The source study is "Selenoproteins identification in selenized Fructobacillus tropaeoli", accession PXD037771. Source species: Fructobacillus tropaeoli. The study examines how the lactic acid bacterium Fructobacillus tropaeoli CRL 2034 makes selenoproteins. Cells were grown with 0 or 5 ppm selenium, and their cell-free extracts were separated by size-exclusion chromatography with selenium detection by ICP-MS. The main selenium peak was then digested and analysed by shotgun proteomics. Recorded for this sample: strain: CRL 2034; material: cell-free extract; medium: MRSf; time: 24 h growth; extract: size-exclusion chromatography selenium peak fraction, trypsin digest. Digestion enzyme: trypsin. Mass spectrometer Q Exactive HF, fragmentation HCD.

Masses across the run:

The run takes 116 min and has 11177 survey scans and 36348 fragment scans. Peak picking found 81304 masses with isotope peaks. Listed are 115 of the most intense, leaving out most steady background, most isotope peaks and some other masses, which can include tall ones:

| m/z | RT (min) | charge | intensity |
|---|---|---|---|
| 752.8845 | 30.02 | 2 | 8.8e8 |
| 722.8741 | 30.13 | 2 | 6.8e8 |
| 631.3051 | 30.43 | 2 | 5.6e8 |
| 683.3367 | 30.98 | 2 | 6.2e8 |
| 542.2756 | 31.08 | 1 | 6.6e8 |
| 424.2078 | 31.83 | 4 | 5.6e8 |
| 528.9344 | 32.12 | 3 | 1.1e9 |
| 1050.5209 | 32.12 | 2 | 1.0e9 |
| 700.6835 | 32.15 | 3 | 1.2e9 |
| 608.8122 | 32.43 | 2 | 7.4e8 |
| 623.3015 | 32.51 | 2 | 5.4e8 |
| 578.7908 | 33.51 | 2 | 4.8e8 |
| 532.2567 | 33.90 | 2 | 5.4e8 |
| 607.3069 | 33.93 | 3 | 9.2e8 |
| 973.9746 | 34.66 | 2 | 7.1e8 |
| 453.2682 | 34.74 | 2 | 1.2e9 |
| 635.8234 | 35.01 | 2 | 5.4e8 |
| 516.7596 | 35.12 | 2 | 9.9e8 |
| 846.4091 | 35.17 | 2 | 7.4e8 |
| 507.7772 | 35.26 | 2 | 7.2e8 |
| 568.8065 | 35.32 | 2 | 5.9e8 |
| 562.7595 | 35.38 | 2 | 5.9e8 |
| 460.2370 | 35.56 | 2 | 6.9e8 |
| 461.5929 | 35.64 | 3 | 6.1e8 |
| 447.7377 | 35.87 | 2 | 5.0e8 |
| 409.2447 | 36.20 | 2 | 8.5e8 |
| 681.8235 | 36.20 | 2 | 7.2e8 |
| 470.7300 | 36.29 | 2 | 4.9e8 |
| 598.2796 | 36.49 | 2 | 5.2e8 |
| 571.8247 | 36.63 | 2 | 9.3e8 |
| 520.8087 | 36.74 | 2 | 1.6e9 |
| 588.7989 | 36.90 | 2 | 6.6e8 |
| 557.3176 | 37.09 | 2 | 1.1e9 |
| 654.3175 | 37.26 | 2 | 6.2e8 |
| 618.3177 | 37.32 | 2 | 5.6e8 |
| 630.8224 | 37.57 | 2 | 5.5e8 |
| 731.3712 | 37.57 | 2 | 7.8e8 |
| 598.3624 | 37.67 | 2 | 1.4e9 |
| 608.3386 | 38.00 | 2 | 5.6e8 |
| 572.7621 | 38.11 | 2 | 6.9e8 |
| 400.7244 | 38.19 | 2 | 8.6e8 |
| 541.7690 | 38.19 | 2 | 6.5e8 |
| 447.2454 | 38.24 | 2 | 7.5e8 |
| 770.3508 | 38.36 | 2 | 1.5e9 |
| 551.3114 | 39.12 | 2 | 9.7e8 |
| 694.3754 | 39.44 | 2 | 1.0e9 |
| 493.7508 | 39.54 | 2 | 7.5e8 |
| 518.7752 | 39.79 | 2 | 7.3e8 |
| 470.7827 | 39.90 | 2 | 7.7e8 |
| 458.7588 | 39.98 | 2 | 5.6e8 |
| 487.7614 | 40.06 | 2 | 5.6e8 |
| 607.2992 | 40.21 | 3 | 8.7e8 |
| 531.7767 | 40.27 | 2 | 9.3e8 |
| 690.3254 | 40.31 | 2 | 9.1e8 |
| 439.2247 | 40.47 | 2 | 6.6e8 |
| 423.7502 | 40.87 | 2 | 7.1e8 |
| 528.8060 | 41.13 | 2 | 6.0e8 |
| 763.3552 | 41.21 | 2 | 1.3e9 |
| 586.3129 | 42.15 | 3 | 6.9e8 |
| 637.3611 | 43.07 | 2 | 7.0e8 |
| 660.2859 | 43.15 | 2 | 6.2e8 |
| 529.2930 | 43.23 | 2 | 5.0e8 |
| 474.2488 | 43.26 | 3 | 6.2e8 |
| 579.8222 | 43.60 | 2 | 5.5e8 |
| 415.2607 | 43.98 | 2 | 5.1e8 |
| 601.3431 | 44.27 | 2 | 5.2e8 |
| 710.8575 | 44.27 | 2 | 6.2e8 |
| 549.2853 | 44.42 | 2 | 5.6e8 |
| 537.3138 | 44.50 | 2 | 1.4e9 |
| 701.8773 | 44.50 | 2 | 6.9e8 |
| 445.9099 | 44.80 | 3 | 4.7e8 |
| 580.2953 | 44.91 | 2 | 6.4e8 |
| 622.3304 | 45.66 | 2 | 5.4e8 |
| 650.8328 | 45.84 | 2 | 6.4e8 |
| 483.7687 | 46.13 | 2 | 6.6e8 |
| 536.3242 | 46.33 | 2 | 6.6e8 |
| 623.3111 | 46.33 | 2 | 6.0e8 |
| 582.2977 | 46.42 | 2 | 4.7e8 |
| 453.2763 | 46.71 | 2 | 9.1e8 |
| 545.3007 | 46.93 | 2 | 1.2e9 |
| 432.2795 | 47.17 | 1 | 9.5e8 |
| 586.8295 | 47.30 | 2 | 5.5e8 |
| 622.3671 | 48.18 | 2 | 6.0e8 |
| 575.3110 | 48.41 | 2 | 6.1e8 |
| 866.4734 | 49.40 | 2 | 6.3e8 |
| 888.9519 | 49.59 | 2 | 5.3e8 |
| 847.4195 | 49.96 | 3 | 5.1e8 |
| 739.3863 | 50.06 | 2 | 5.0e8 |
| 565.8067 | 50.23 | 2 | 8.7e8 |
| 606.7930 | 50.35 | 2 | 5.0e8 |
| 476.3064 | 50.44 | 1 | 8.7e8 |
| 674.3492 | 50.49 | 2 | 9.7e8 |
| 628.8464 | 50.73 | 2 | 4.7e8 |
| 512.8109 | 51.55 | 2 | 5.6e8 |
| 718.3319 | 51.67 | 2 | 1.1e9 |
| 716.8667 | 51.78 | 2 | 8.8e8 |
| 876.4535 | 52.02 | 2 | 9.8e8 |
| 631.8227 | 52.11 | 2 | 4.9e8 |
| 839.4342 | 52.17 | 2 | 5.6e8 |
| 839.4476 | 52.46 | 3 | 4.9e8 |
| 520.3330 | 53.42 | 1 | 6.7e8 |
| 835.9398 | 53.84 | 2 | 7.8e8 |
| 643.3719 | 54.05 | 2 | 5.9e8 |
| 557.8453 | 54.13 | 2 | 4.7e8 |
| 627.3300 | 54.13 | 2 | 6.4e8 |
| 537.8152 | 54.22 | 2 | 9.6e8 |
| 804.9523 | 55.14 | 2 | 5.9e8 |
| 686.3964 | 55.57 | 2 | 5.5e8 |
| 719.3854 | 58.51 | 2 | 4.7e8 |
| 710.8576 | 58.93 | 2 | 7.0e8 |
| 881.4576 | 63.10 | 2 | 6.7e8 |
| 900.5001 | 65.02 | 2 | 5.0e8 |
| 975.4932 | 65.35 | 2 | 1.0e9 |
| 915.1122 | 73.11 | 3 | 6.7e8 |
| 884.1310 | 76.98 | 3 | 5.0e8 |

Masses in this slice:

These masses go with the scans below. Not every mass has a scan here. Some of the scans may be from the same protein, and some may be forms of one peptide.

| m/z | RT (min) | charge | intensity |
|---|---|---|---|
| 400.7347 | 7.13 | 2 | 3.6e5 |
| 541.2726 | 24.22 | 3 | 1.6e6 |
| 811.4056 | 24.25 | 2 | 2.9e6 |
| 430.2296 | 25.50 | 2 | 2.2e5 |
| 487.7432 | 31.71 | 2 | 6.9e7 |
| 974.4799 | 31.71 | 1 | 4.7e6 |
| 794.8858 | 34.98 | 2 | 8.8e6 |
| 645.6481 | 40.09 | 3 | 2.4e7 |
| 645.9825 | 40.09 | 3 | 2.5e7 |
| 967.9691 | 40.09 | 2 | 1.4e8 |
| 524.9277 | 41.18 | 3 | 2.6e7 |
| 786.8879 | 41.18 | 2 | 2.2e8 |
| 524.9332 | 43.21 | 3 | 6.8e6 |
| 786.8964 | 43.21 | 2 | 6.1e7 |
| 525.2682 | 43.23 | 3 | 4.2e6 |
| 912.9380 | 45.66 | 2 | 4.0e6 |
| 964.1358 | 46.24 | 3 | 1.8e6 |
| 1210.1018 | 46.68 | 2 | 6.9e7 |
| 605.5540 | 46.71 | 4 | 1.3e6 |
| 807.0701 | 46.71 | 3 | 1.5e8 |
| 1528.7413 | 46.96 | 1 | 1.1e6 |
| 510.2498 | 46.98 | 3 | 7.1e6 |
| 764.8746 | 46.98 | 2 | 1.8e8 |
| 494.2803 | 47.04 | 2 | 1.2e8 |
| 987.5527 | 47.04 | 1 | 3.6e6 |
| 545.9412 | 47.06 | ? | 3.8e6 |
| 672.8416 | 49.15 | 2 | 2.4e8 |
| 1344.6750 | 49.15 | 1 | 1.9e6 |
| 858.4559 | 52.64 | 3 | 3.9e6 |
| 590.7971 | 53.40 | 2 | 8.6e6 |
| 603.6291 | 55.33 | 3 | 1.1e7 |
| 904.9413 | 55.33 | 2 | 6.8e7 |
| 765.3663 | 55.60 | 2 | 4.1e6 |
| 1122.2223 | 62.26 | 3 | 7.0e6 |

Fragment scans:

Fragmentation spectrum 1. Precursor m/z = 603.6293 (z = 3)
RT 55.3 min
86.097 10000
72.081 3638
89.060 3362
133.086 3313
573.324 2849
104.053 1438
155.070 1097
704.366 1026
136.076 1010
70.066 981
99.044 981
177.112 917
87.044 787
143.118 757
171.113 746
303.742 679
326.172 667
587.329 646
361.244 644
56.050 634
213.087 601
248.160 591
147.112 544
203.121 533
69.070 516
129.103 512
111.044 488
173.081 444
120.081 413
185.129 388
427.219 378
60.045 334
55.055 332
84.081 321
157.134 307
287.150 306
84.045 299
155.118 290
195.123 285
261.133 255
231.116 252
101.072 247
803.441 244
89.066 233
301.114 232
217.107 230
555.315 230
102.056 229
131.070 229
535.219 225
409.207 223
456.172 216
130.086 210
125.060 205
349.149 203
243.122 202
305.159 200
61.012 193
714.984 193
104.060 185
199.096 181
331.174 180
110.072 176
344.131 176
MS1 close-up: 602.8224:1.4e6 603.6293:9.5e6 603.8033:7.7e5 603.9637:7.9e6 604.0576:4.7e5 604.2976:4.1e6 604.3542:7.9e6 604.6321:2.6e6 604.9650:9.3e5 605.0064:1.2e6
Assigned peaks:
y1 +K 147.112
y2 +T 248.160
y3 +L 361.244
y5 +PD 573.324
y6 +M 704.366
y7 +V 803.441
b3 +YGQ 349.149
b5 +DA 535.219
y1-H2O 129.103
y1-NH3 130.086
y5-H2O 555.315
int AV-CO 143.118
int AI-CO 157.134
int AV 171.113
int AI 185.129
int VM-CO 203.121
int PD 213.087
int VM 231.116
int GQD 301.114
int PDL 326.172
int PDLT 427.219
immonium S 60.045
immonium P 70.066
immonium V 72.081
immonium E-H2O 84.045
immonium K-NH3 84.081
immonium L/I 86.097
immonium Q 101.072
immonium E 102.056
immonium M 104.053
immonium Y 136.076
Proposed sequence: YGQDAESAIAVMPDLTK (99%)
Protein: Exopolysaccharide export protein/domain GumC/Wzc1 (GumC) (R53137_KAKDMLNK_00104, A0ABN9YNG7)

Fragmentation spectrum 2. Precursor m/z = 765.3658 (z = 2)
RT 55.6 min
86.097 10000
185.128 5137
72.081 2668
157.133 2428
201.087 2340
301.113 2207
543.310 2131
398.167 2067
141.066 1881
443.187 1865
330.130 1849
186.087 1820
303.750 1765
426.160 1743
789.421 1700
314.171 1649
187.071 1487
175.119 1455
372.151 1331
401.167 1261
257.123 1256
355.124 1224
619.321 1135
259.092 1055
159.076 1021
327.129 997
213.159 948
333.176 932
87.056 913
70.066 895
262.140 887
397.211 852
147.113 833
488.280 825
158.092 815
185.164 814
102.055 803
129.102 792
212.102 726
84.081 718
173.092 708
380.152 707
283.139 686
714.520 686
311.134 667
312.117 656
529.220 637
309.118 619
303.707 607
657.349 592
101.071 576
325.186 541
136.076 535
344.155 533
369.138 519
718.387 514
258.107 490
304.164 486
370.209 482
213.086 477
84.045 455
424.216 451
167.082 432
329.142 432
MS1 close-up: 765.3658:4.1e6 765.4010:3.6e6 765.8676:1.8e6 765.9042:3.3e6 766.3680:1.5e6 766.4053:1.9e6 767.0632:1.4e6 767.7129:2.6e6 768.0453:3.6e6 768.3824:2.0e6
Assigned peaks:
y1 +K 147.113
y2 +D 262.140
y3 +A 333.176
y5 +PL 543.310
y6 +N 657.349
b2 +NA 186.087
b3 +N(+0.98) 301.113
b4 +A 372.151
b5 +A 443.187
y1-H2O 129.102
b4-NH3 355.124
b5-NH3 426.160
a1 87.056
a2 158.092
a4 344.155
int AN(+0.98)A 258.107
int AIE 314.171
int NPL 325.186
int AN(+0.98)AA 329.142
immonium P 70.066
immonium E-H2O 84.045
immonium K-NH3 84.081
immonium L/I 86.097
immonium E 102.055
Proposed sequence: NAN(+0.98)AAIEGMNPLADK (65%); alternatively N(+0.98)ANAAIEGMNPLADK (30%)
Positional isomers that this scan does not fully resolve.
Protein: Exopolysaccharide export protein/domain GumC/Wzc1 (GumC) (R53137_KAKDMLNK_00104, A0ABN9YNG7)

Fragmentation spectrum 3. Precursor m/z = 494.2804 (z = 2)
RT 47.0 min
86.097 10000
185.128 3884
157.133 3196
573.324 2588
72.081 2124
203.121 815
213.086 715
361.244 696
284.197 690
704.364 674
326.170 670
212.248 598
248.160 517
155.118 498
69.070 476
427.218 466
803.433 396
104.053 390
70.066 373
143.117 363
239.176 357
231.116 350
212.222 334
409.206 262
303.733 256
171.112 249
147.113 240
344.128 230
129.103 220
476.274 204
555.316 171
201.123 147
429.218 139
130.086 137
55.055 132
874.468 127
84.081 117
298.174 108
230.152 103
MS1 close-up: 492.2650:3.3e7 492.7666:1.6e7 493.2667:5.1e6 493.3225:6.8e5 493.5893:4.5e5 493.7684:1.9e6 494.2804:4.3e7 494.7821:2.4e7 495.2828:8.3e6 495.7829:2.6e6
Relative to scan 1, the neutral mass is about 821.32 Da lighter. The peaks in common include that scan's y1, y2, y3, y5, y6 and y7.
Assigned peaks:
y1 +K 147.113
y2 +T 248.160
y3 +L 361.244
y4 +D 476.274
y5 +P 573.324
y6 +M 704.364
y7 +V 803.433
y8 +A 874.468
b2 +IA 185.128
b3 +V 284.197
y1-H2O 129.103
y1-NH3 130.086
y2-H2O 230.152
y5-H2O 555.316
a2 157.133
int AV-CO 143.117
int AV 171.112
int VM-CO 203.121
int PD 213.086
int VM 231.116
int PDL 326.170
int MPD 344.128
int PDLT 427.218
immonium P 70.066
immonium V 72.081
immonium K-NH3 84.081
immonium L/I 86.097
immonium M 104.053
Proposed sequence: IAVMPDLTK (99%)
Protein: Exopolysaccharide export protein/domain GumC/Wzc1 (GumC) (R53137_KAKDMLNK_00104, A0ABN9YNG7)

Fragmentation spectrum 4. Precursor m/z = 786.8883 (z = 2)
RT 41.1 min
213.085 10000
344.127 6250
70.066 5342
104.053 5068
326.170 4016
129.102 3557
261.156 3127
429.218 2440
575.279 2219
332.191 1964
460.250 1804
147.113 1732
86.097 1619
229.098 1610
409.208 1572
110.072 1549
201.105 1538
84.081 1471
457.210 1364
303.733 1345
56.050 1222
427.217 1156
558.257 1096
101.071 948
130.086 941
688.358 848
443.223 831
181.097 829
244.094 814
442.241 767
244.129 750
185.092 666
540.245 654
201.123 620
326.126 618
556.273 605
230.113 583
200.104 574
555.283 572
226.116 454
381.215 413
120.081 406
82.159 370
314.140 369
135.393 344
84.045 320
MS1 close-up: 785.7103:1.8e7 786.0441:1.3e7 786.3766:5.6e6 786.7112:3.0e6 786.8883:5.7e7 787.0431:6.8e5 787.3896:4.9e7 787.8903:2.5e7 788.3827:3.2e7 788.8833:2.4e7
Assigned peaks:
y1 +K 147.113
y2 +N 261.156
y3 +A 332.191
y4 +Q 460.250
y5 +D 575.279
y6 +I 688.358
b2 +MP 229.098
b3 +D 344.127
b4 +L 457.210
b5 +T 558.257
y1-H2O 129.102
y1-NH3 130.086
y2-NH3 244.129
y4-H2O 442.241
y4-NH3 443.223
b5-H2O 540.245
a2 201.105
a4 429.218
int PD-CO 185.092
int QA 200.104
int PD 213.085
int TQ 230.113
int DQ 244.094
int PDL 326.170
int PDLT 427.217
immonium P 70.066
immonium Q-NH3 84.045
immonium K-NH3 84.081
immonium L/I 86.097
immonium Q 101.071
immonium M 104.053
Proposed sequence: MPDLTQAQIDQANK (99%)
Protein: Exopolysaccharide export protein/domain GumC/Wzc1 (GumC) (R53137_KAKDMLNK_00104, A0ABN9YNG7)

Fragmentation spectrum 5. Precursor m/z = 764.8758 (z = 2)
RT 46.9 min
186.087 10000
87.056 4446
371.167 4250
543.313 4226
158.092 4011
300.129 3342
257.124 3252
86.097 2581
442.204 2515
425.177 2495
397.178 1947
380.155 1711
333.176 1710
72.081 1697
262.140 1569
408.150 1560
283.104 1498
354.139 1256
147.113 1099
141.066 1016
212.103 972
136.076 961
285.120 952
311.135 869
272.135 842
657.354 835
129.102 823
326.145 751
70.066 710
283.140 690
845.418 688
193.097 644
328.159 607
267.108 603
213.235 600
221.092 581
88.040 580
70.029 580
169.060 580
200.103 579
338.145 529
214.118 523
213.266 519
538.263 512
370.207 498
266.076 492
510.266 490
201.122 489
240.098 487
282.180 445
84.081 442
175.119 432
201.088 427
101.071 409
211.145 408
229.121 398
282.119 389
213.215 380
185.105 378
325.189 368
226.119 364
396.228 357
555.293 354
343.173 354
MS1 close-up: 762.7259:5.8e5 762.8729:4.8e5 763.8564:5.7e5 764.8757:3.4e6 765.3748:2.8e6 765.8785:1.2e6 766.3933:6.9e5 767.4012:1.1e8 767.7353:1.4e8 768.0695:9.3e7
Assigned peaks:
y1 +K 147.113
y2 +D 262.140
y3 +A 333.176
y5 +PL 543.313
y6 +N 657.354
y8 +GM 845.418
b2 +NA 186.087
b3 +N 300.129
b4 +A 371.167
b5 +A 442.204
b6 +I 555.293
y1-H2O 129.102
b2-NH3 169.060
b3-H2O 282.119
b3-NH3 283.104
b4-NH3 354.139
b5-NH3 425.177
b6-NH3 538.263
a1 87.056
a2 158.092
a3 272.135
a4 343.173
int PL 211.145
int NP 212.103
int ANA 257.124
int PLA 282.180
int NPL 325.189
int ANAA 328.159
int NAAI 370.207
immonium P 70.066
immonium K-NH3 84.081
immonium L/I 86.097
immonium D 88.040
Proposed sequence: NANAAIEGMNPLADK (99%)
Protein: Exopolysaccharide export protein/domain GumC/Wzc1 (GumC) (R53137_KAKDMLNK_00104, A0ABN9YNG7)

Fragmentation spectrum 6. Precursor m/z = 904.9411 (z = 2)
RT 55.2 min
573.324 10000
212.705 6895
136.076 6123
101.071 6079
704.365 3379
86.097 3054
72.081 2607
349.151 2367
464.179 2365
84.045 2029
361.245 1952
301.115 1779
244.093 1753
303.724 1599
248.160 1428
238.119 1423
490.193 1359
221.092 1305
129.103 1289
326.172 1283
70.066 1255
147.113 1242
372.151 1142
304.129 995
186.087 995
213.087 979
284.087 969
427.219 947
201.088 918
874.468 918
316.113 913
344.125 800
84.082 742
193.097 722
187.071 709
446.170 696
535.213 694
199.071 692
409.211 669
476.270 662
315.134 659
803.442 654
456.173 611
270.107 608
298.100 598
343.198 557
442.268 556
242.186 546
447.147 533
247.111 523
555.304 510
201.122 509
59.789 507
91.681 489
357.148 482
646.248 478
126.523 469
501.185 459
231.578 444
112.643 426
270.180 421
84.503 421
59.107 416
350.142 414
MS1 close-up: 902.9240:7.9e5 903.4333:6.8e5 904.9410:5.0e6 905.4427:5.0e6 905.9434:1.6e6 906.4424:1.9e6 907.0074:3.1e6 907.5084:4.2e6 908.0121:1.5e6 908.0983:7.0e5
The same neutral mass as scan 1, in a different charge state and at about the same time. Recurring here: that scan's b3, b5, y1, y2, y3, y5, y6 and y7.
Assigned peaks:
y1 +K 147.113
y2 +T 248.160
y3 +L 361.245
y4 +D 476.270
y5 +P 573.324
y6 +M 704.365
y7 +V 803.442
y8 +A 874.468
b2 +YG 221.092
b3 +Q 349.151
b4 +D 464.179
b5 +A 535.213
y1-H2O 129.103
b4-H2O 446.170
b4-NH3 447.147
b6-H2O 646.248
a2 193.097
int GQ 186.087
int DA 187.071
int AE 201.088
int PD 213.087
int QD 244.093
int GQD 301.115
int DAE 316.113
int PDL 326.172
int SAIA 343.198
int MPD 344.125
int GQDA 372.151
int PDLT 427.219
immonium P 70.066
immonium V 72.081
immonium E-H2O 84.045
immonium K-NH3 84.082
immonium L/I 86.097
immonium Q 101.071
immonium Y 136.076
Proposed sequence: YGQDAESAIAVMPDLTK (99%)
Protein: Exopolysaccharide export protein/domain GumC/Wzc1 (GumC) (R53137_KAKDMLNK_00104, A0ABN9YNG7)

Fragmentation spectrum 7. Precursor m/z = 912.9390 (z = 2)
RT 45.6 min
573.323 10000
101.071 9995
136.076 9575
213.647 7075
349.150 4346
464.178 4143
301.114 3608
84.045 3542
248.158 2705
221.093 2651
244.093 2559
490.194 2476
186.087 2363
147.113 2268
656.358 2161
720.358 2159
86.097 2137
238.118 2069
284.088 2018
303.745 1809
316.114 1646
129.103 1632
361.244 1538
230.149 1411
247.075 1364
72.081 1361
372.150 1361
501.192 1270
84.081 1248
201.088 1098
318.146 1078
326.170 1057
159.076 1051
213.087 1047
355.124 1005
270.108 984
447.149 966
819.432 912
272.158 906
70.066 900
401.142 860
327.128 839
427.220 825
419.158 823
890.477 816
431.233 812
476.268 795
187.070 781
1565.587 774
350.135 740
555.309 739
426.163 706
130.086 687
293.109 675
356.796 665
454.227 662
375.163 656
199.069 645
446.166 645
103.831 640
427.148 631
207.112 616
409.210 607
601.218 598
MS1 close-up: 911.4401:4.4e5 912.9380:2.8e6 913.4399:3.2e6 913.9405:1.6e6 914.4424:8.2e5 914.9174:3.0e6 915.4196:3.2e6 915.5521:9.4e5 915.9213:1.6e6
Compared with scan 6, the neutral mass is about 16.00 Da heavier. Recurring here: scan 6's b2, b3, b4, y1, y2, y3, y4 and y5. Moved by the same mass: that scan's y6 to 720.358, y7 to 819.432, y8 to 890.477.
Assigned peaks:
y1 +K 147.113
y2 +T 248.158
y3 +L 361.244
y4 +D 476.268
y5 +P 573.323
y6 +M(+15.99) 720.358
y7 +V 819.432
y8 +A 890.477
b2 +YG 221.093
b3 +Q 349.150
b4 +D 464.178
y1-H2O 129.103
y1-NH3 130.086
y2-H2O 230.149
y5-H2O 555.309
y6-CH4SO 656.358
b4-H2O 446.166
b4-NH3 447.149
int SA 159.076
int GQ 186.087
int DA 187.070
int AE 201.088
int PD 213.087
int QD 244.093
int SAI 272.158
int GQD 301.114
int DAE 316.114
int AVM(+15.99) 318.146
int PDL 326.170
int GQDA 372.150
int PDLT 427.220
int IAVM(+15.99) 431.233
immonium P 70.066
immonium V 72.081
immonium E-H2O 84.045
immonium K-NH3 84.081
immonium L/I 86.097
immonium Q 101.071
immonium Y 136.076
Proposed sequence: YGQDAESAIAVM(+15.99)PDLTK (99%)
Protein: Exopolysaccharide export protein/domain GumC/Wzc1 (GumC) (R53137_KAKDMLNK_00104, A0ABN9YNG7)

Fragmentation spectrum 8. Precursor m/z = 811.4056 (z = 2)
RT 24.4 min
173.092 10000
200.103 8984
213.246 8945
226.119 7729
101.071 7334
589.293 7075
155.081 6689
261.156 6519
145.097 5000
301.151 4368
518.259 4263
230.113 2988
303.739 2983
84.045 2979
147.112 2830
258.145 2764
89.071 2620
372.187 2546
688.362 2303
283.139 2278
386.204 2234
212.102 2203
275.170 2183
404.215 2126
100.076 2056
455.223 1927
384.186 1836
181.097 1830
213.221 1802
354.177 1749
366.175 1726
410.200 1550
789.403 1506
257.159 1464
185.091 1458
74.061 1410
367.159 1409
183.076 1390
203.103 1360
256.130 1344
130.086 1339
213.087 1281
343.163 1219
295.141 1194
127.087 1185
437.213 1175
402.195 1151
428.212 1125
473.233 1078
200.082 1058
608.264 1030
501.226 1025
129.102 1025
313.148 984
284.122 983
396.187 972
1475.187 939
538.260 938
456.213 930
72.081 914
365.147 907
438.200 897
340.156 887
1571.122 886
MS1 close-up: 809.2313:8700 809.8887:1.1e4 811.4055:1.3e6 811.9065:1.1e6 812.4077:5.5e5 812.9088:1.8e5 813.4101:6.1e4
Assigned peaks:
y1 +K 147.112
y2 +Q 275.170
y3 +E 404.215
y4 +N 518.259
y5 +A 589.293
y6 +V 688.362
y7 +T 789.403
b2 +AT 173.092
b4 +AQ 372.187
b5 +T 473.233
y1-H2O 129.102
y1-NH3 130.086
y2-H2O 257.159
y2-NH3 258.145
y3-H2O 386.204
y4-NH3 501.226
y8-NH3²⁺ 437.213
b2-H2O 155.081
b3-H2O 226.119
b4-H2O 354.177
b5-H2O 455.223
b5-NH3 456.213
a2 145.097
int TT-H2O 185.091
int AQ 200.103
int TT 203.103
int QT-H2O 212.102
int QT 230.113
int TAQ-H2O 283.139
int TAQ 301.151
int TAQT 402.195
immonium V 72.081
immonium T 74.061
immonium E-H2O 84.045
immonium Q 101.071
Proposed sequence: ATAQTTSATTVANEQK (98%)
Protein: Exopolysaccharide export protein/domain GumC/Wzc1 (GumC) (R53137_KAKDMLNK_00104, A0ABN9YNG7)

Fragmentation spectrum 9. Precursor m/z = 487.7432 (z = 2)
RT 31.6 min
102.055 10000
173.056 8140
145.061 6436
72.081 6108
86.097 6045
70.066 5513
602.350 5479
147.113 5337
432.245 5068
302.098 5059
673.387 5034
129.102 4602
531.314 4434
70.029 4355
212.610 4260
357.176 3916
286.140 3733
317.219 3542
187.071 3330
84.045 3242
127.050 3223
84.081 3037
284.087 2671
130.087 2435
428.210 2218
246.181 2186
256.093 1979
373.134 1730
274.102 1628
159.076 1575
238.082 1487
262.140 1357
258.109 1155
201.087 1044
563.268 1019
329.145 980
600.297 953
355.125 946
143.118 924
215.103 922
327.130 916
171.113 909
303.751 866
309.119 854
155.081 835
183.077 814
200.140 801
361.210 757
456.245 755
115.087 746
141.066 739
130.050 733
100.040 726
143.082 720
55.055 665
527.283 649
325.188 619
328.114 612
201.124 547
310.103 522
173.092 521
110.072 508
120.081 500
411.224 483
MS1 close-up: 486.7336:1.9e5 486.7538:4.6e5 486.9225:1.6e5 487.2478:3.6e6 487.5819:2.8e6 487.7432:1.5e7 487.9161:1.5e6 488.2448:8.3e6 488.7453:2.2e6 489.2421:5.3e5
Assigned peaks:
y1 +K 147.113
y2 +V 246.181
y3 +A 317.219
y4 +D 432.245
y5 +V 531.314
y6 +A 602.350
y7 +A 673.387
b2 +N(+0.98)G 173.056
b3 +E 302.098
b4 +A 373.134
y1-H2O 129.102
y1-NH3 130.087
b3-H2O 284.087
b4-H2O 355.125
a2 145.061
a3 274.102
int AA-CO 115.087
int AA 143.082
int AV-CO 143.118
int GE-CO 159.076
int AV 171.113
int EA-CO 173.092
int EA-H2O 183.077
int GE 187.071
int EA 201.087
int VD 215.103
int GEA 258.109
int AVD 286.140
int GEAA 329.145
int AAVD 357.176
immonium V 72.081
immonium E-H2O 84.045
immonium K-NH3 84.081
immonium E 102.055
Proposed sequence: N(+0.98)GEAAVDAVK (99%)
Protein: Exopolysaccharide export protein/domain GumC/Wzc1 (GumC) (R53137_KAKDMLNK_00104, A0ABN9YNG7)

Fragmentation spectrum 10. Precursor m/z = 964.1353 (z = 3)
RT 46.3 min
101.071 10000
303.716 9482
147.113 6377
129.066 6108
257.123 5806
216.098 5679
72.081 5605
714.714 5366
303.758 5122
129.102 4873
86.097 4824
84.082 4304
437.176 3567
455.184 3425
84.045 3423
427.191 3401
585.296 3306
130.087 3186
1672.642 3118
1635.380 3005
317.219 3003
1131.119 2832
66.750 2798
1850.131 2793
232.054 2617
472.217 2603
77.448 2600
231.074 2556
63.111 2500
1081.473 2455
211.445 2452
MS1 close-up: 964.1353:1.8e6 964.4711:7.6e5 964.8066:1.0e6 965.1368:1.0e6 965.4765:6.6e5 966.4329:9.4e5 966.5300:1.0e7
Assigned peaks:
y1 +K 147.113
y3 +AV 317.219
b2 +AG 129.066
b3 +Q 257.123
b5 +TN 472.217
b6 +I 585.296
y1-H2O 129.102
y1-NH3 130.087
b5-NH3 455.184
a2 101.071
int TN 216.098
immonium V 72.081
immonium E-H2O 84.045
immonium K-NH3 84.082
immonium L/I 86.097
Proposed sequence: AGQTNIDSATDSDGVATALKN(+0.98)GEAAVDAVK (60%)
Protein: Exopolysaccharide export protein/domain GumC/Wzc1 (GumC) (R53137_KAKDMLNK_00104, A0ABN9YNG7), if the peptide is right

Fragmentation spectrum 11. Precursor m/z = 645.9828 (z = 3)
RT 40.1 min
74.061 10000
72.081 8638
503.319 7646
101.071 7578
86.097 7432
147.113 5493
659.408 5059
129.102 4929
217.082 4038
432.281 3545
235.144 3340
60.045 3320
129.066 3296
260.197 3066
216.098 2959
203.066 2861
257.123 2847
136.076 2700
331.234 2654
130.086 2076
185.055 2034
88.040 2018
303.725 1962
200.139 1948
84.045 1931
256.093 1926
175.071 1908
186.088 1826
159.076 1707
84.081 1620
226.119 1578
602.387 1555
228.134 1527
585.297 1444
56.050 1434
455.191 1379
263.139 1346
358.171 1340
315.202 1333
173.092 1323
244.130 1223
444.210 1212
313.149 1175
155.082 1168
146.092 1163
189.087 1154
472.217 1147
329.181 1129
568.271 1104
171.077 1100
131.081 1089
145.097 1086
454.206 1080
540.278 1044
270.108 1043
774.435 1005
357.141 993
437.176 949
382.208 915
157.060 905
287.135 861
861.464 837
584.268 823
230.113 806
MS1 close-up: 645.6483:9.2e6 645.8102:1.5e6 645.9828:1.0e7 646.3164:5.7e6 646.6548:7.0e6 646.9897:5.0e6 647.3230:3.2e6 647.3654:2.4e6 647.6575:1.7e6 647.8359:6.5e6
Assigned peaks:
y1 +K 147.113
y1²⁺ 74.061
y2 +L 260.197
y3 +A 331.234
y4 +T 432.281
y5 +A 503.319
y6 +V 602.387
y7 +G 659.408
y8 +D 774.435
y9 +S 861.464
b2 +AG 129.066
b3 +Q 257.123
b4 +T 358.171
b5 +N 472.217
b6 +I 585.297
y1-H2O 129.102
y1-NH3 130.086
b5-H2O 454.206
b5-NH3 455.191
b6-NH3 568.271
a2 101.071
int SA-CO 131.081
int AT-CO 145.097
int AT-H2O 155.082
int SA 159.076
int AT 173.092
int DS-CO 175.071
int DS-H2O 185.055
int GQ 186.088
int TD-CO 189.087
int NI-CO 200.139
int DS 203.066
int TN 216.098
int TD 217.082
int ATA-H2O 226.119
int NI 228.134
int QT 230.113
int ATA 244.130
int GQT 287.135
int TNI 329.181
int TNID 444.210
immonium S 60.045
immonium V 72.081
immonium Q-NH3 84.045
immonium K-NH3 84.081
immonium L/I 86.097
immonium D 88.040
Proposed sequence: AGQTNIDSATDSDGVATALK with an M+1 precursor (99%)
Protein: Exopolysaccharide export protein/domain GumC/Wzc1 (GumC) (R53137_KAKDMLNK_00104, A0ABN9YNG7)

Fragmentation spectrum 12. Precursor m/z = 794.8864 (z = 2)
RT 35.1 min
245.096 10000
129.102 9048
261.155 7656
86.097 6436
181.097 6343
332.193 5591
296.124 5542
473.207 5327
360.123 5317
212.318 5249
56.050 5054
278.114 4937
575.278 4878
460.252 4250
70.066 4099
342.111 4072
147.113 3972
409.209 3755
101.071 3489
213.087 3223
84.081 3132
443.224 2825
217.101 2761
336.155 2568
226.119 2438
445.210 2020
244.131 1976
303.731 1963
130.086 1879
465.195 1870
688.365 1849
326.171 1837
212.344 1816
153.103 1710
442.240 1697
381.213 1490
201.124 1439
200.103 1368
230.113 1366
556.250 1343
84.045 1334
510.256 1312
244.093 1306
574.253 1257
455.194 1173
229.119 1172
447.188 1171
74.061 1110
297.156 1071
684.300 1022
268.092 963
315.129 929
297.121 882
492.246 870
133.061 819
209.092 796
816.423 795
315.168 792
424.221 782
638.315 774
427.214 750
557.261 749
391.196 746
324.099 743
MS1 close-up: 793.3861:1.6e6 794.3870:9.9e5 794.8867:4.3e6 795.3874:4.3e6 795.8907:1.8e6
Compared with scan 4, this peptide measures about 16.00 Da heavier. Shared peaks include scan 4's y1, y2, y3, y4, y5 and y6. Moved by the same mass: scan 4's b2 to 245.096, b3 to 360.123, b4 to 473.207, b5 to 574.253.
Assigned peaks:
y1 +K 147.113
y2 +N 261.155
y3 +A 332.193
y4 +Q 460.252
y5 +D 575.278
y6 +I 688.365
y7 +Q 816.423
b2 +M(+15.99)P 245.096
b3 +D 360.123
b4 +L 473.207
b5 +T 574.253
y1-H2O 129.102
y1-NH3 130.086
y2-NH3 244.131
y3-NH3 315.168
y4-H2O 442.240
y4-NH3 443.224
b2-CH4SO 181.097
b3-CH4SO 296.124
b3-H2O 342.111
b4-CH4SO 409.209
b4-H2O 455.194
b5-CH4SO 510.256
b5-H2O 556.250
b6-CH4SO 638.315
b6-H2O 684.300
a2 217.101
a4 445.210
int QA 200.103
int DL-CO 201.124
int PD 213.087
int DL 229.119
int TQ 230.113
int DQ 244.093
int DQA 315.129
int PDL 326.171
immonium P 70.066
immonium T 74.061
immonium Q-NH3 84.045
immonium K-NH3 84.081
immonium L/I 86.097
immonium Q 101.071
Proposed sequence: M(+15.99)PDLTQAQIDQANK (99%)
Protein: Exopolysaccharide export protein/domain GumC/Wzc1 (GumC) (R53137_KAKDMLNK_00104, A0ABN9YNG7)

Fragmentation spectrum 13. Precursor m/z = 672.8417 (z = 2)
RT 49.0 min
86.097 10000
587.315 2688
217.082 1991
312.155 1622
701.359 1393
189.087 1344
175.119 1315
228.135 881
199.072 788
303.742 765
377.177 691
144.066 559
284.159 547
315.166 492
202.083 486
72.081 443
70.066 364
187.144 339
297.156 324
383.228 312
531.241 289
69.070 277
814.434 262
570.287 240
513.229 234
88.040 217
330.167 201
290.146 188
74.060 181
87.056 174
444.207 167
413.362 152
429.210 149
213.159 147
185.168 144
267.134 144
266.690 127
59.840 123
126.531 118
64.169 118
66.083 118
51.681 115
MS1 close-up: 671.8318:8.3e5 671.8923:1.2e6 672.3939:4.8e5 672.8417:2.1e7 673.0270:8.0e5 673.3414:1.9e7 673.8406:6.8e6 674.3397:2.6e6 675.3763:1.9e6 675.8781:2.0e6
Assigned peaks:
y1 +R 175.119
y2 +D 290.146
y3 +S 377.177
y5 +PL 587.315
y6 +N 701.359
y7 +L 814.434
b2 +DT 217.082
b3 +I 330.167
b4 +N 444.207
b5 +S 531.241
y5-NH3 570.287
b2-H2O 199.072
b3-H2O 312.155
b5-H2O 513.229
a1 88.040
a2 189.087
int NS 202.083
int IN 228.135
int INS-H2O 297.156
int INS 315.166
int NSLN 429.210
immonium P 70.066
immonium T 74.060
immonium L/I 86.097
immonium N 87.056
Proposed sequence: DTINSLNPLSDR (99%)
Protein: Exopolysaccharide export protein/domain GumC/Wzc1 (GumC) (R53137_KAKDMLNK_00104, A0ABN9YNG7)

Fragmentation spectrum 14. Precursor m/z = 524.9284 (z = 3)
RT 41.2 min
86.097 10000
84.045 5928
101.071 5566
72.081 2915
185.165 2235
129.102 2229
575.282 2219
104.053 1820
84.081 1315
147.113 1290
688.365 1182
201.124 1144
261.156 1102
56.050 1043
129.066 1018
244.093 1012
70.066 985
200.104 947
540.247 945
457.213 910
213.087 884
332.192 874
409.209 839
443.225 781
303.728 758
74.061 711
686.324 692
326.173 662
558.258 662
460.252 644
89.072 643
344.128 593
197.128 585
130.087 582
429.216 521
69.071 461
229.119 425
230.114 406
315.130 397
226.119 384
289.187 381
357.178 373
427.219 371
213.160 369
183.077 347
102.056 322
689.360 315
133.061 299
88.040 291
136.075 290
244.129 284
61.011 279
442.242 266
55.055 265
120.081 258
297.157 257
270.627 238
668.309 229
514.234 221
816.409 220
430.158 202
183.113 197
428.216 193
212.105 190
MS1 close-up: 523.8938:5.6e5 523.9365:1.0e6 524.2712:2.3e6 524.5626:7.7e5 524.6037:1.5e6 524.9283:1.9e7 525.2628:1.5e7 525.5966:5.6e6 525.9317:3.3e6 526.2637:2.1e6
Same neutral mass as scan 4, at another charge and at about the same time. Shared peaks include that scan's b4, b5, y1, y2, y3, y4, y5 and y6.
Assigned peaks:
y1 +K 147.113
y1²⁺ 74.061
y2 +N 261.156
y3 +A 332.192
y4 +Q 460.252
y5 +D 575.282
y6 +I 688.365
y7 +Q 816.409
b3 +MPD 344.128
b4 +L 457.213
b5 +T 558.258
b6 +Q 686.324
y1-H2O 129.102
y1-NH3 130.087
y2-NH3 244.129
y4-H2O 442.242
y4-NH3 443.225
b5-H2O 540.247
b6-H2O 668.309
a4 429.216
int QA 200.104
int DL-CO 201.124
int TQ-H2O 212.105
int PD 213.087
int DL 229.119
int TQ 230.114
int DQ 244.093
int DQA 315.130
int PDL 326.173
int QID 357.178
int PDLT 427.219
int AQID 428.216
immonium P 70.066
immonium Q-NH3 84.045
immonium K-NH3 84.081
immonium L/I 86.097
immonium D 88.040
immonium Q 101.071
immonium M 104.053
Proposed sequence: MPDLTQAQIDQANK (99%)
Protein: Exopolysaccharide export protein/domain GumC/Wzc1 (GumC) (R53137_KAKDMLNK_00104, A0ABN9YNG7)

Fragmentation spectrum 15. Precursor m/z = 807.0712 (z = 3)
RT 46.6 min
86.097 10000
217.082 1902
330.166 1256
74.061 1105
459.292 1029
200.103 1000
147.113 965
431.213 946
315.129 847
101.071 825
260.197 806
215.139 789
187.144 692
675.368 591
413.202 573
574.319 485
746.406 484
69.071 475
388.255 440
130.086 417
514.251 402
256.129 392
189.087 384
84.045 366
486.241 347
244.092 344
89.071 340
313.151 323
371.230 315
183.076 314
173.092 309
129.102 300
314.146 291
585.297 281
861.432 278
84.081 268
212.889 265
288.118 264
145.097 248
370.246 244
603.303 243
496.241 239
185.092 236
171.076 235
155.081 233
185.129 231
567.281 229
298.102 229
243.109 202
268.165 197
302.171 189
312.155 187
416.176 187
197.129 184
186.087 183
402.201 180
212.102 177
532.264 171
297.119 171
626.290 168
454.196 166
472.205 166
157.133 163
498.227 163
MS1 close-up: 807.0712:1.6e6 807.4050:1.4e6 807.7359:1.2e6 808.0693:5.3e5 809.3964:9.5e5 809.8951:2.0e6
Assigned peaks:
y1 +K 147.113
y1²⁺ 74.061
y2 +L 260.197
y3 +Q 388.255
y4 +A 459.292
y5 +D 574.319
y6 +T 675.368
y7 +A 746.406
y8 +D 861.432
b2 +TD 217.082
b3 +I 330.166
b4 +T 431.213
b5 +T 532.264
b6 +A 603.303
y1-H2O 129.102
y1-NH3 130.086
y3-H2O 370.246
y3-NH3 371.230
y9-H2O²⁺ 486.241
b3-H2O 312.155
b4-H2O 413.202
b5-H2O 514.251
a2 189.087
a3 302.171
int TA-CO 145.097
int TA-H2O 155.081
int IA-CO 157.133
int TA 173.092
int IA 185.129
int NA 186.087
int IT-CO 187.144
int IT-H2O 197.129
int AQ 200.103
int IT 215.139
int QN 243.109
int QD 244.092
int DAT 288.118
int AQN 314.146
int AQD 315.129
int TTAQ 402.201
int QDAT 416.176
immonium Q-NH3 84.045
immonium K-NH3 84.081
immonium L/I 86.097
immonium Q 101.071
Proposed sequence: TDITTAQNAGTATIAQDATDAQLK (99%)
Protein: Exopolysaccharide export protein/domain GumC/Wzc1 (GumC) (R53137_KAKDMLNK_00104, A0ABN9YNG7)

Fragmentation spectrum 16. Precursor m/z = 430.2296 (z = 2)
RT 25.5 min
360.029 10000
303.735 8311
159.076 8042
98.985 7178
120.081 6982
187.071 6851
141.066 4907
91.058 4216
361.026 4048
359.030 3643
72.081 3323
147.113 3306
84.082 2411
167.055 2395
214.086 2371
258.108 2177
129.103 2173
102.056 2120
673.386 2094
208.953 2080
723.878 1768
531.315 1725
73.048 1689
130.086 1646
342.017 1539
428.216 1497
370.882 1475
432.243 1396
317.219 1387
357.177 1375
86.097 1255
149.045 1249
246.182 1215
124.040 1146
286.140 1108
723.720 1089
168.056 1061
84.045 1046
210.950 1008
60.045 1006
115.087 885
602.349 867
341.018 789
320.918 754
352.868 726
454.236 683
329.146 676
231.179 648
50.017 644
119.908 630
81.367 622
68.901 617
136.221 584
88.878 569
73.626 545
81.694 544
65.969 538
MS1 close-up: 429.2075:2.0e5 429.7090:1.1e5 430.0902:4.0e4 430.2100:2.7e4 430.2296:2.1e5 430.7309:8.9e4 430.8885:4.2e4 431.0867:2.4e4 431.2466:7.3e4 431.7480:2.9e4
Relative to scan 9, the neutral mass is about 115.03 Da lighter. Shared peaks include scan 9's y1, y2, y3, y4, y5, y6 and y7. Moved by the same mass: scan 9's b3 to 187.071 (b2 here), b4 to 258.108 (b3 here).
Assigned peaks:
y1 +K 147.113
y2 +V 246.182
y3 +A 317.219
y4 +D 432.243
y5 +V 531.315
y6 +A 602.349
y7 +A 673.386
b2 +GE 187.071
b3 +A 258.108
b4 +A 329.146
b5 +V 428.216
y1-H2O 129.103
y1-NH3 130.086
a2 159.076
int AVD 286.140
int AAVD 357.177
immonium V 72.081
immonium E-H2O 84.045
immonium K-NH3 84.082
immonium E 102.056
Proposed sequence: GEAAVDAVK (99%)
Protein: Exopolysaccharide export protein/domain GumC/Wzc1 (GumC) (R53137_KAKDMLNK_00104, A0ABN9YNG7)

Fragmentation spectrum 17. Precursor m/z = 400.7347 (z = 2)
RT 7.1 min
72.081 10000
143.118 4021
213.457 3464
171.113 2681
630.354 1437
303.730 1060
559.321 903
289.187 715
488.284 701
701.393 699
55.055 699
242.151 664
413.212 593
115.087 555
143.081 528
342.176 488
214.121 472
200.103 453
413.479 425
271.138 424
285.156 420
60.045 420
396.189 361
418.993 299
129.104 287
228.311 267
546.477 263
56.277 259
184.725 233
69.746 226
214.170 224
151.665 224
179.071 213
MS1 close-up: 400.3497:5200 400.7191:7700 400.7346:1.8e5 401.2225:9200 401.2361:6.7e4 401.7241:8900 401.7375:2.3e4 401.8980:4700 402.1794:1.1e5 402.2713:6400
Assigned peaks:
y3 +AAK 289.187
y5 +AQ 488.284
y6 +A 559.321
y7 +A 630.354
y8 +A 701.393
b2 +VA 171.113
b3 +A 242.151
y1-H2O 129.104
a2 143.118
int AA-CO 115.087
int AA 143.081
int AQ 200.103
int AAA 214.121
int AAQ 271.138
int AAAA 285.156
int AAAQ 342.176
immonium V 72.081
Proposed sequence: VAAAAQAAK (99%)
Protein: Exopolysaccharide export protein/domain GumC/Wzc1 (GumC) (R53137_KAKDMLNK_00104, A0ABN9YNG7)

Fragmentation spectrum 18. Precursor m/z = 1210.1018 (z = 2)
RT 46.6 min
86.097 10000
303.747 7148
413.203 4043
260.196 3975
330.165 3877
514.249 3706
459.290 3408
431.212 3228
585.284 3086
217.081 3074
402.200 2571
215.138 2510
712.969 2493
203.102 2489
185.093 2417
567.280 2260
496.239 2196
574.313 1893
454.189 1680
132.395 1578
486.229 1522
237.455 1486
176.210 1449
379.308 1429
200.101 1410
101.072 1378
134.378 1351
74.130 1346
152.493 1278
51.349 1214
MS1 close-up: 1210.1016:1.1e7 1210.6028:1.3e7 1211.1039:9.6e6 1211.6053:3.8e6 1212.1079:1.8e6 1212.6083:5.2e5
The same neutral mass as scan 15, at another charge and at about the same time. The peaks in common include that scan's b2, b3, b4, y2, y4 and y5.
Assigned peaks:
y2 +LK 260.196
y4 +AQ 459.290
y5 +D 574.313
b2 +TD 217.081
b3 +I 330.165
b4 +T 431.212
b4-H2O 413.203
b5-H2O 514.249
b6-H2O 585.284
int TT-H2O 185.093
int AQ 200.101
int TT 203.102
int IT 215.138
int TTAQ 402.200
immonium L/I 86.097
immonium Q 101.072
Proposed sequence: TDITTAQNAGTATIAQDATDAQLK (90%)
Protein: Exopolysaccharide export protein/domain GumC/Wzc1 (GumC) (R53137_KAKDMLNK_00104, A0ABN9YNG7)

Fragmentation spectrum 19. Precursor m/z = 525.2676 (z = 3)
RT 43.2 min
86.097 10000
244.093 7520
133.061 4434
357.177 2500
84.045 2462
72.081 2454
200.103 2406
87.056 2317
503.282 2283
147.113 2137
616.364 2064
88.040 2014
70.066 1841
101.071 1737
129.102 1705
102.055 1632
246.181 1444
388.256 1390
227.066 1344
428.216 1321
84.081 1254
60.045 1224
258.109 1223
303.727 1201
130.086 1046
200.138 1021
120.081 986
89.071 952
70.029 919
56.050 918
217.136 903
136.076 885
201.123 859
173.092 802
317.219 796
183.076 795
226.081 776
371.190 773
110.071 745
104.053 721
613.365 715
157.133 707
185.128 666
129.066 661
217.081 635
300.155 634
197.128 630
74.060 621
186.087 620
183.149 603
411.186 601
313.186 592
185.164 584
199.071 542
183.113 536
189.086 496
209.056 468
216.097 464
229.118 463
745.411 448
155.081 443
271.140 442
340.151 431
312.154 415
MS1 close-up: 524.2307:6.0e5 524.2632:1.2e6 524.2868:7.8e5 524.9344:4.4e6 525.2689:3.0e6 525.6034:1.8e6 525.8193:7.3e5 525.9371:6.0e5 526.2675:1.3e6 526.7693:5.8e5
Assigned peaks:
y1 +K 147.113
y1²⁺ 74.060
y2 +V 246.181
y3 +A 317.219
y4 +A 388.256
y5 +D 503.282
y6 +I 616.364
y7 +E 745.411
b2 +DQ 244.093
b3 +I 357.177
b4 +A 428.216
y1-H2O 129.102
y1-NH3 130.086
b2-H2O 226.081
b2-NH3 227.066
b3-NH3 340.151
b4-NH3 411.186
a1 88.040
a2 216.097
int IA-CO 157.133
int IA 185.128
int AN 186.087
int SE-CO 189.086
int SE-H2O 199.071
int AQ 200.103
int ID-CO 201.123
int SE 217.081
int ID 229.118
int DAA 258.109
int AQA 271.140
int IDA 300.155
int QIA 313.186
int IDAA 371.190
immonium S 60.045
immonium V 72.081
immonium E-H2O 84.045
immonium K-NH3 84.081
immonium L/I 86.097
immonium N 87.056
immonium Q 101.071
immonium E 102.055
Proposed sequence: DQIAQANSEIDAAVK with an M+1 precursor (99%)
Protein: Exopolysaccharide export protein/domain GumC/Wzc1 (GumC) (R53137_KAKDMLNK_00104, A0ABN9YNG7)

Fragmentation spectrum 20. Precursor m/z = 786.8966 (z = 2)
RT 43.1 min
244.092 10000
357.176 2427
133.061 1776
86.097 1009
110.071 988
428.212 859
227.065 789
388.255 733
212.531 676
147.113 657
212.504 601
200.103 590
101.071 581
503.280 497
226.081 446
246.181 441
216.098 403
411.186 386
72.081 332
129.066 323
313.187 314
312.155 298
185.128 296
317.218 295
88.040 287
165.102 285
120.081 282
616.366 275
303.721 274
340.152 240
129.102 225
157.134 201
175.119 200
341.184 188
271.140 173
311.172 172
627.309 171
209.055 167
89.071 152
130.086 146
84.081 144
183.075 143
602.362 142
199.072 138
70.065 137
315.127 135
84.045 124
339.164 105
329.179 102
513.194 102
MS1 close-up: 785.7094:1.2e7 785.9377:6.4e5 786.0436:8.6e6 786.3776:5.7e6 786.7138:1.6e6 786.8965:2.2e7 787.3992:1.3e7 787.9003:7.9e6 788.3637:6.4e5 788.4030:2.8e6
Assigned peaks:
y1 +K 147.113
y2 +V 246.181
y3 +A 317.218
y4 +A 388.255
y5 +D 503.280
y6 +I 616.366
b2 +DQ 244.092
b3 +I 357.176
b4 +A 428.212
b6 +QA 627.309
y1-H2O 129.102
y1-NH3 130.086
b2-H2O 226.081
b2-NH3 227.065
b3-H2O 339.164
b3-NH3 340.152
b4-NH3 411.186
a1 88.040
a2 216.098
a3 329.179
int IA-CO 157.134
int IA 185.128
int AQ 200.103
int AQA 271.140
int QIA 313.187
immonium V 72.081
immonium E-H2O 84.045
immonium K-NH3 84.081
immonium L/I 86.097
immonium Q 101.071
Proposed sequence: DQIAQANSEIDAAVK (99%)
Protein: Exopolysaccharide export protein/domain GumC/Wzc1 (GumC) (R53137_KAKDMLNK_00104, A0ABN9YNG7)

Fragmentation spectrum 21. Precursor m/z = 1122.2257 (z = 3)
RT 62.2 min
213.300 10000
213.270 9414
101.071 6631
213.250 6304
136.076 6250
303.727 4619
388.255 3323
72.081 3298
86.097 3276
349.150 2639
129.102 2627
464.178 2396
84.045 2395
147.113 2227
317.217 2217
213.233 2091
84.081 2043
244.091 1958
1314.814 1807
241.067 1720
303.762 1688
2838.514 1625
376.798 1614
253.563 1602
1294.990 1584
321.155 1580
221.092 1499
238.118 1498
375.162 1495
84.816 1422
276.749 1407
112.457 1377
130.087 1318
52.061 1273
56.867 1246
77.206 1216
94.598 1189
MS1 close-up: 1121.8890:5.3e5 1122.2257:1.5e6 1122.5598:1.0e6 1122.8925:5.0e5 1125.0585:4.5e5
Assigned peaks:
y1 +K 147.113
y3 +AV 317.217
y4 +A 388.255
b2 +YG 221.092
b3 +Q 349.150
b4 +D 464.178
y1-H2O 129.102
y1-NH3 130.087
a3 321.155
immonium V 72.081
immonium E-H2O 84.045
immonium K-NH3 84.081
immonium L/I 86.097
immonium Q 101.071
immonium Y 136.076
Proposed sequence: YGQDAESAIAVMPDLTKDQIAQANSEIDAAVK with an M+2 precursor (55%)
Protein: Exopolysaccharide export protein/domain GumC/Wzc1 (GumC) (R53137_KAKDMLNK_00104, A0ABN9YNG7), if the peptide is right

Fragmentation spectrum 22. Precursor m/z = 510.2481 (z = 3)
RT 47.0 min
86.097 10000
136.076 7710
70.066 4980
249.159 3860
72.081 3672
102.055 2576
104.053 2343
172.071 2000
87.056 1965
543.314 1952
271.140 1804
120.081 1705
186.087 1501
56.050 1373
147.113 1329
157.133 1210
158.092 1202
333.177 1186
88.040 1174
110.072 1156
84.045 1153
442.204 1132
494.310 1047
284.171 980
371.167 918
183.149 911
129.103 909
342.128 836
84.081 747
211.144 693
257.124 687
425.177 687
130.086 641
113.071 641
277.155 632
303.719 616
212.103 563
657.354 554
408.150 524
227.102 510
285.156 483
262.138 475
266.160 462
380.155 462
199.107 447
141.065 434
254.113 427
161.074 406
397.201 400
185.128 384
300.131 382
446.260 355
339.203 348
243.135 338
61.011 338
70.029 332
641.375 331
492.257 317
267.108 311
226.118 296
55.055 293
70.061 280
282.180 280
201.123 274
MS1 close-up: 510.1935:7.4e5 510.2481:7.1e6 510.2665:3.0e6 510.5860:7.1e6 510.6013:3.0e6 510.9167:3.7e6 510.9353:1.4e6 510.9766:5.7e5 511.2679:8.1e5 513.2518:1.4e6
The same neutral mass as scan 5, in a different charge state and at about the same time. Recurring here: that scan's b3, b4, b5, y1, y2, y3, y5 and y6.
Assigned peaks:
y1 +K 147.113
y2 +D 262.138
y3 +A 333.177
y4 +L 446.260
y5 +P 543.314
y6 +N 657.354
b2 +NA 186.087
b3 +N 300.131
b4 +A 371.167
b5 +A 442.204
y1-H2O 129.103
y1-NH3 130.086
b5-NH3 425.177
a1 87.056
a2 158.092
int AI-CO 157.133
int PL-CO 183.149
int AI 185.128
int PL 211.144
int NP 212.103
int IE 243.135
int ANA 257.124
int PLA 282.180
immonium P 70.066
immonium E-H2O 84.045
immonium K-NH3 84.081
immonium L/I 86.097
immonium D 88.040
immonium E 102.055
immonium M 104.053
Proposed sequence: NANAAIEGMNPLADK (90%)
Protein: Exopolysaccharide export protein/domain GumC/Wzc1 (GumC) (R53137_KAKDMLNK_00104, A0ABN9YNG7)

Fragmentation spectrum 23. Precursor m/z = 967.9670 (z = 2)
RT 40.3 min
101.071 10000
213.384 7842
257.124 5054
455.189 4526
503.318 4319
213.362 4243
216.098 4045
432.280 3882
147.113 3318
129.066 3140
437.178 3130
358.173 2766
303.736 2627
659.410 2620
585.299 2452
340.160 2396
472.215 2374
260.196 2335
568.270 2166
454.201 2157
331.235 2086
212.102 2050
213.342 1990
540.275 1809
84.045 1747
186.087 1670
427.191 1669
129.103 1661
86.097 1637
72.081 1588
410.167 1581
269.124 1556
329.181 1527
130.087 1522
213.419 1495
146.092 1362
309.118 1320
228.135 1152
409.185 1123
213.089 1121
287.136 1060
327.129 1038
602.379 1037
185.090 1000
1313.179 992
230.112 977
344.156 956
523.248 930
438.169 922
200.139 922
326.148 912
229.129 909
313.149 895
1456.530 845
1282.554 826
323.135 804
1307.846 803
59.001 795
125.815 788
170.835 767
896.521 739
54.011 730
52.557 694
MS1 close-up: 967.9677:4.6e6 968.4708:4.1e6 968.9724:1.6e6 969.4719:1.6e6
Assigned peaks:
y1 +K 147.113
y2 +L 260.196
y3 +A 331.235
y4 +T 432.280
y5 +A 503.318
y6 +V 602.379
y7 +G 659.410
b2 +AG 129.066
b3 +Q 257.124
b4 +T 358.173
b5 +N 472.215
b6 +I 585.299
y1-H2O 129.103
y1-NH3 130.087
b4-H2O 340.160
b5-H2O 454.201
b5-NH3 455.189
b6-NH3 568.270
a2 101.071
a3 229.129
int GQ 186.087
int NI-CO 200.139
int QT-H2O 212.102
int TN 216.098
int NI 228.135
int QT 230.112
int GQT-H2O 269.124
int GQT 287.136
int QTN-H2O 326.148
int TNI 329.181
int QTN 344.156
immonium V 72.081
immonium Q-NH3 84.045
immonium L/I 86.097
Proposed sequence: AGQTNIDSATDSDGVATALK (99%)
Protein: Exopolysaccharide export protein/domain GumC/Wzc1 (GumC) (R53137_KAKDMLNK_00104, A0ABN9YNG7)

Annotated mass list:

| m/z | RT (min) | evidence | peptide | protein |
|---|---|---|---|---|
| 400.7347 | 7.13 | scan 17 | VAAAAQAAK | Exopolysaccharide export protein/domain GumC/Wzc1 (GumC) (A0ABN9YNG7) |
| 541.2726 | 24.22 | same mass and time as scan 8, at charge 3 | ATAQTTSATTVANEQK | Exopolysaccharide export protein/domain GumC/Wzc1 (GumC) (A0ABN9YNG7) |
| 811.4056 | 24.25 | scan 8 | ATAQTTSATTVANEQK | Exopolysaccharide export protein/domain GumC/Wzc1 (GumC) (A0ABN9YNG7) |
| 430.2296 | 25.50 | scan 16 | GEAAVDAVK | Exopolysaccharide export protein/domain GumC/Wzc1 (GumC) (A0ABN9YNG7) |
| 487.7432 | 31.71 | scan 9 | N(+0.98)GEAAVDAVK | Exopolysaccharide export protein/domain GumC/Wzc1 (GumC) (A0ABN9YNG7) |
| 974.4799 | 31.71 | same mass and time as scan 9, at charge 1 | N(+0.98)GEAAVDAVK | Exopolysaccharide export protein/domain GumC/Wzc1 (GumC) (A0ABN9YNG7) |
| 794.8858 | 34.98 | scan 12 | M(+15.99)PDLTQAQIDQANK | Exopolysaccharide export protein/domain GumC/Wzc1 (GumC) (A0ABN9YNG7) |
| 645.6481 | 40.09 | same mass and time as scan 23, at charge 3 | AGQTNIDSATDSDGVATALK | Exopolysaccharide export protein/domain GumC/Wzc1 (GumC) (A0ABN9YNG7) |
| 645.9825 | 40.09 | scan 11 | AGQTNIDSATDSDGVATALK with an M+1 precursor | Exopolysaccharide export protein/domain GumC/Wzc1 (GumC) (A0ABN9YNG7) |
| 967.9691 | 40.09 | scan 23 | AGQTNIDSATDSDGVATALK | Exopolysaccharide export protein/domain GumC/Wzc1 (GumC) (A0ABN9YNG7) |
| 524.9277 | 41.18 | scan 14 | MPDLTQAQIDQANK | Exopolysaccharide export protein/domain GumC/Wzc1 (GumC) (A0ABN9YNG7) |
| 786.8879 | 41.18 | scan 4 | MPDLTQAQIDQANK | Exopolysaccharide export protein/domain GumC/Wzc1 (GumC) (A0ABN9YNG7) |
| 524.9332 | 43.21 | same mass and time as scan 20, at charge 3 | DQIAQANSEIDAAVK | Exopolysaccharide export protein/domain GumC/Wzc1 (GumC) (A0ABN9YNG7) |
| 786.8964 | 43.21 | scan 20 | DQIAQANSEIDAAVK | Exopolysaccharide export protein/domain GumC/Wzc1 (GumC) (A0ABN9YNG7) |
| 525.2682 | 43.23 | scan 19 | DQIAQANSEIDAAVK with an M+1 precursor | Exopolysaccharide export protein/domain GumC/Wzc1 (GumC) (A0ABN9YNG7) |
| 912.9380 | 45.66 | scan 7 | YGQDAESAIAVM(+15.99)PDLTK | Exopolysaccharide export protein/domain GumC/Wzc1 (GumC) (A0ABN9YNG7) |
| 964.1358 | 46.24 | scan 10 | AGQTNIDSATDSDGVATALKN(+0.98)GEAAVDAVK (uncertain) | Exopolysaccharide export protein/domain GumC/Wzc1 (GumC) (A0ABN9YNG7), if the peptide is right |
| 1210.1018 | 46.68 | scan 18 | TDITTAQNAGTATIAQDATDAQLK | Exopolysaccharide export protein/domain GumC/Wzc1 (GumC) (A0ABN9YNG7) |
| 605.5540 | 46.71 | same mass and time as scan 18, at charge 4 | TDITTAQNAGTATIAQDATDAQLK | Exopolysaccharide export protein/domain GumC/Wzc1 (GumC) (A0ABN9YNG7) |
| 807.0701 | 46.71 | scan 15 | TDITTAQNAGTATIAQDATDAQLK | Exopolysaccharide export protein/domain GumC/Wzc1 (GumC) (A0ABN9YNG7) |
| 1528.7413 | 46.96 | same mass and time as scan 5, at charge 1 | NANAAIEGMNPLADK | Exopolysaccharide export protein/domain GumC/Wzc1 (GumC) (A0ABN9YNG7) |
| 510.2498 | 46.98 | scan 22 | NANAAIEGMNPLADK | Exopolysaccharide export protein/domain GumC/Wzc1 (GumC) (A0ABN9YNG7) |
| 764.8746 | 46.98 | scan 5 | NANAAIEGMNPLADK | Exopolysaccharide export protein/domain GumC/Wzc1 (GumC) (A0ABN9YNG7) |
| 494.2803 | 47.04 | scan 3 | IAVMPDLTK | Exopolysaccharide export protein/domain GumC/Wzc1 (GumC) (A0ABN9YNG7) |
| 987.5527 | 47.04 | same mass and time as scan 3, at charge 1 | IAVMPDLTK | Exopolysaccharide export protein/domain GumC/Wzc1 (GumC) (A0ABN9YNG7) |
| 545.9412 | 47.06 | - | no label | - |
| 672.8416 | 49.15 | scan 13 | DTINSLNPLSDR | Exopolysaccharide export protein/domain GumC/Wzc1 (GumC) (A0ABN9YNG7) |
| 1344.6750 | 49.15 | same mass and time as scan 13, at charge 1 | DTINSLNPLSDR | Exopolysaccharide export protein/domain GumC/Wzc1 (GumC) (A0ABN9YNG7) |
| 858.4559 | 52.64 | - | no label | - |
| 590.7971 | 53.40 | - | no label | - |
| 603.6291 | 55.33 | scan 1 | YGQDAESAIAVMPDLTK | Exopolysaccharide export protein/domain GumC/Wzc1 (GumC) (A0ABN9YNG7) |
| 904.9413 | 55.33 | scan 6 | YGQDAESAIAVMPDLTK | Exopolysaccharide export protein/domain GumC/Wzc1 (GumC) (A0ABN9YNG7) |
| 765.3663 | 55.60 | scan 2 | NAN(+0.98)AAIEGMNPLADK (site uncertain) | Exopolysaccharide export protein/domain GumC/Wzc1 (GumC) (A0ABN9YNG7) |
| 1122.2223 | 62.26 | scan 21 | YGQDAESAIAVMPDLTKDQIAQANSEIDAAVK with an M+2 precursor (uncertain) | Exopolysaccharide export protein/domain GumC/Wzc1 (GumC) (A0ABN9YNG7), if the peptide is right |

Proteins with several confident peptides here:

- Scans 1, 2, 3, 4, 5, 6, 7, 8, 9, 11, 12, 13, 14, 15, 16, 17, 18, 19, 20, 22 and 23: 12 peptides of Exopolysaccharide export protein/domain GumC/Wzc1 (GumC) (R53137_KAKDMLNK_00104, A0ABN9YNG7). These scans cover residues 2392-2403, 2428-2451, 2475-2488, 2553-2567, 2574-2582 and 2628-2705 of its 5165 residues. Scans 10 and 21 may belong here too.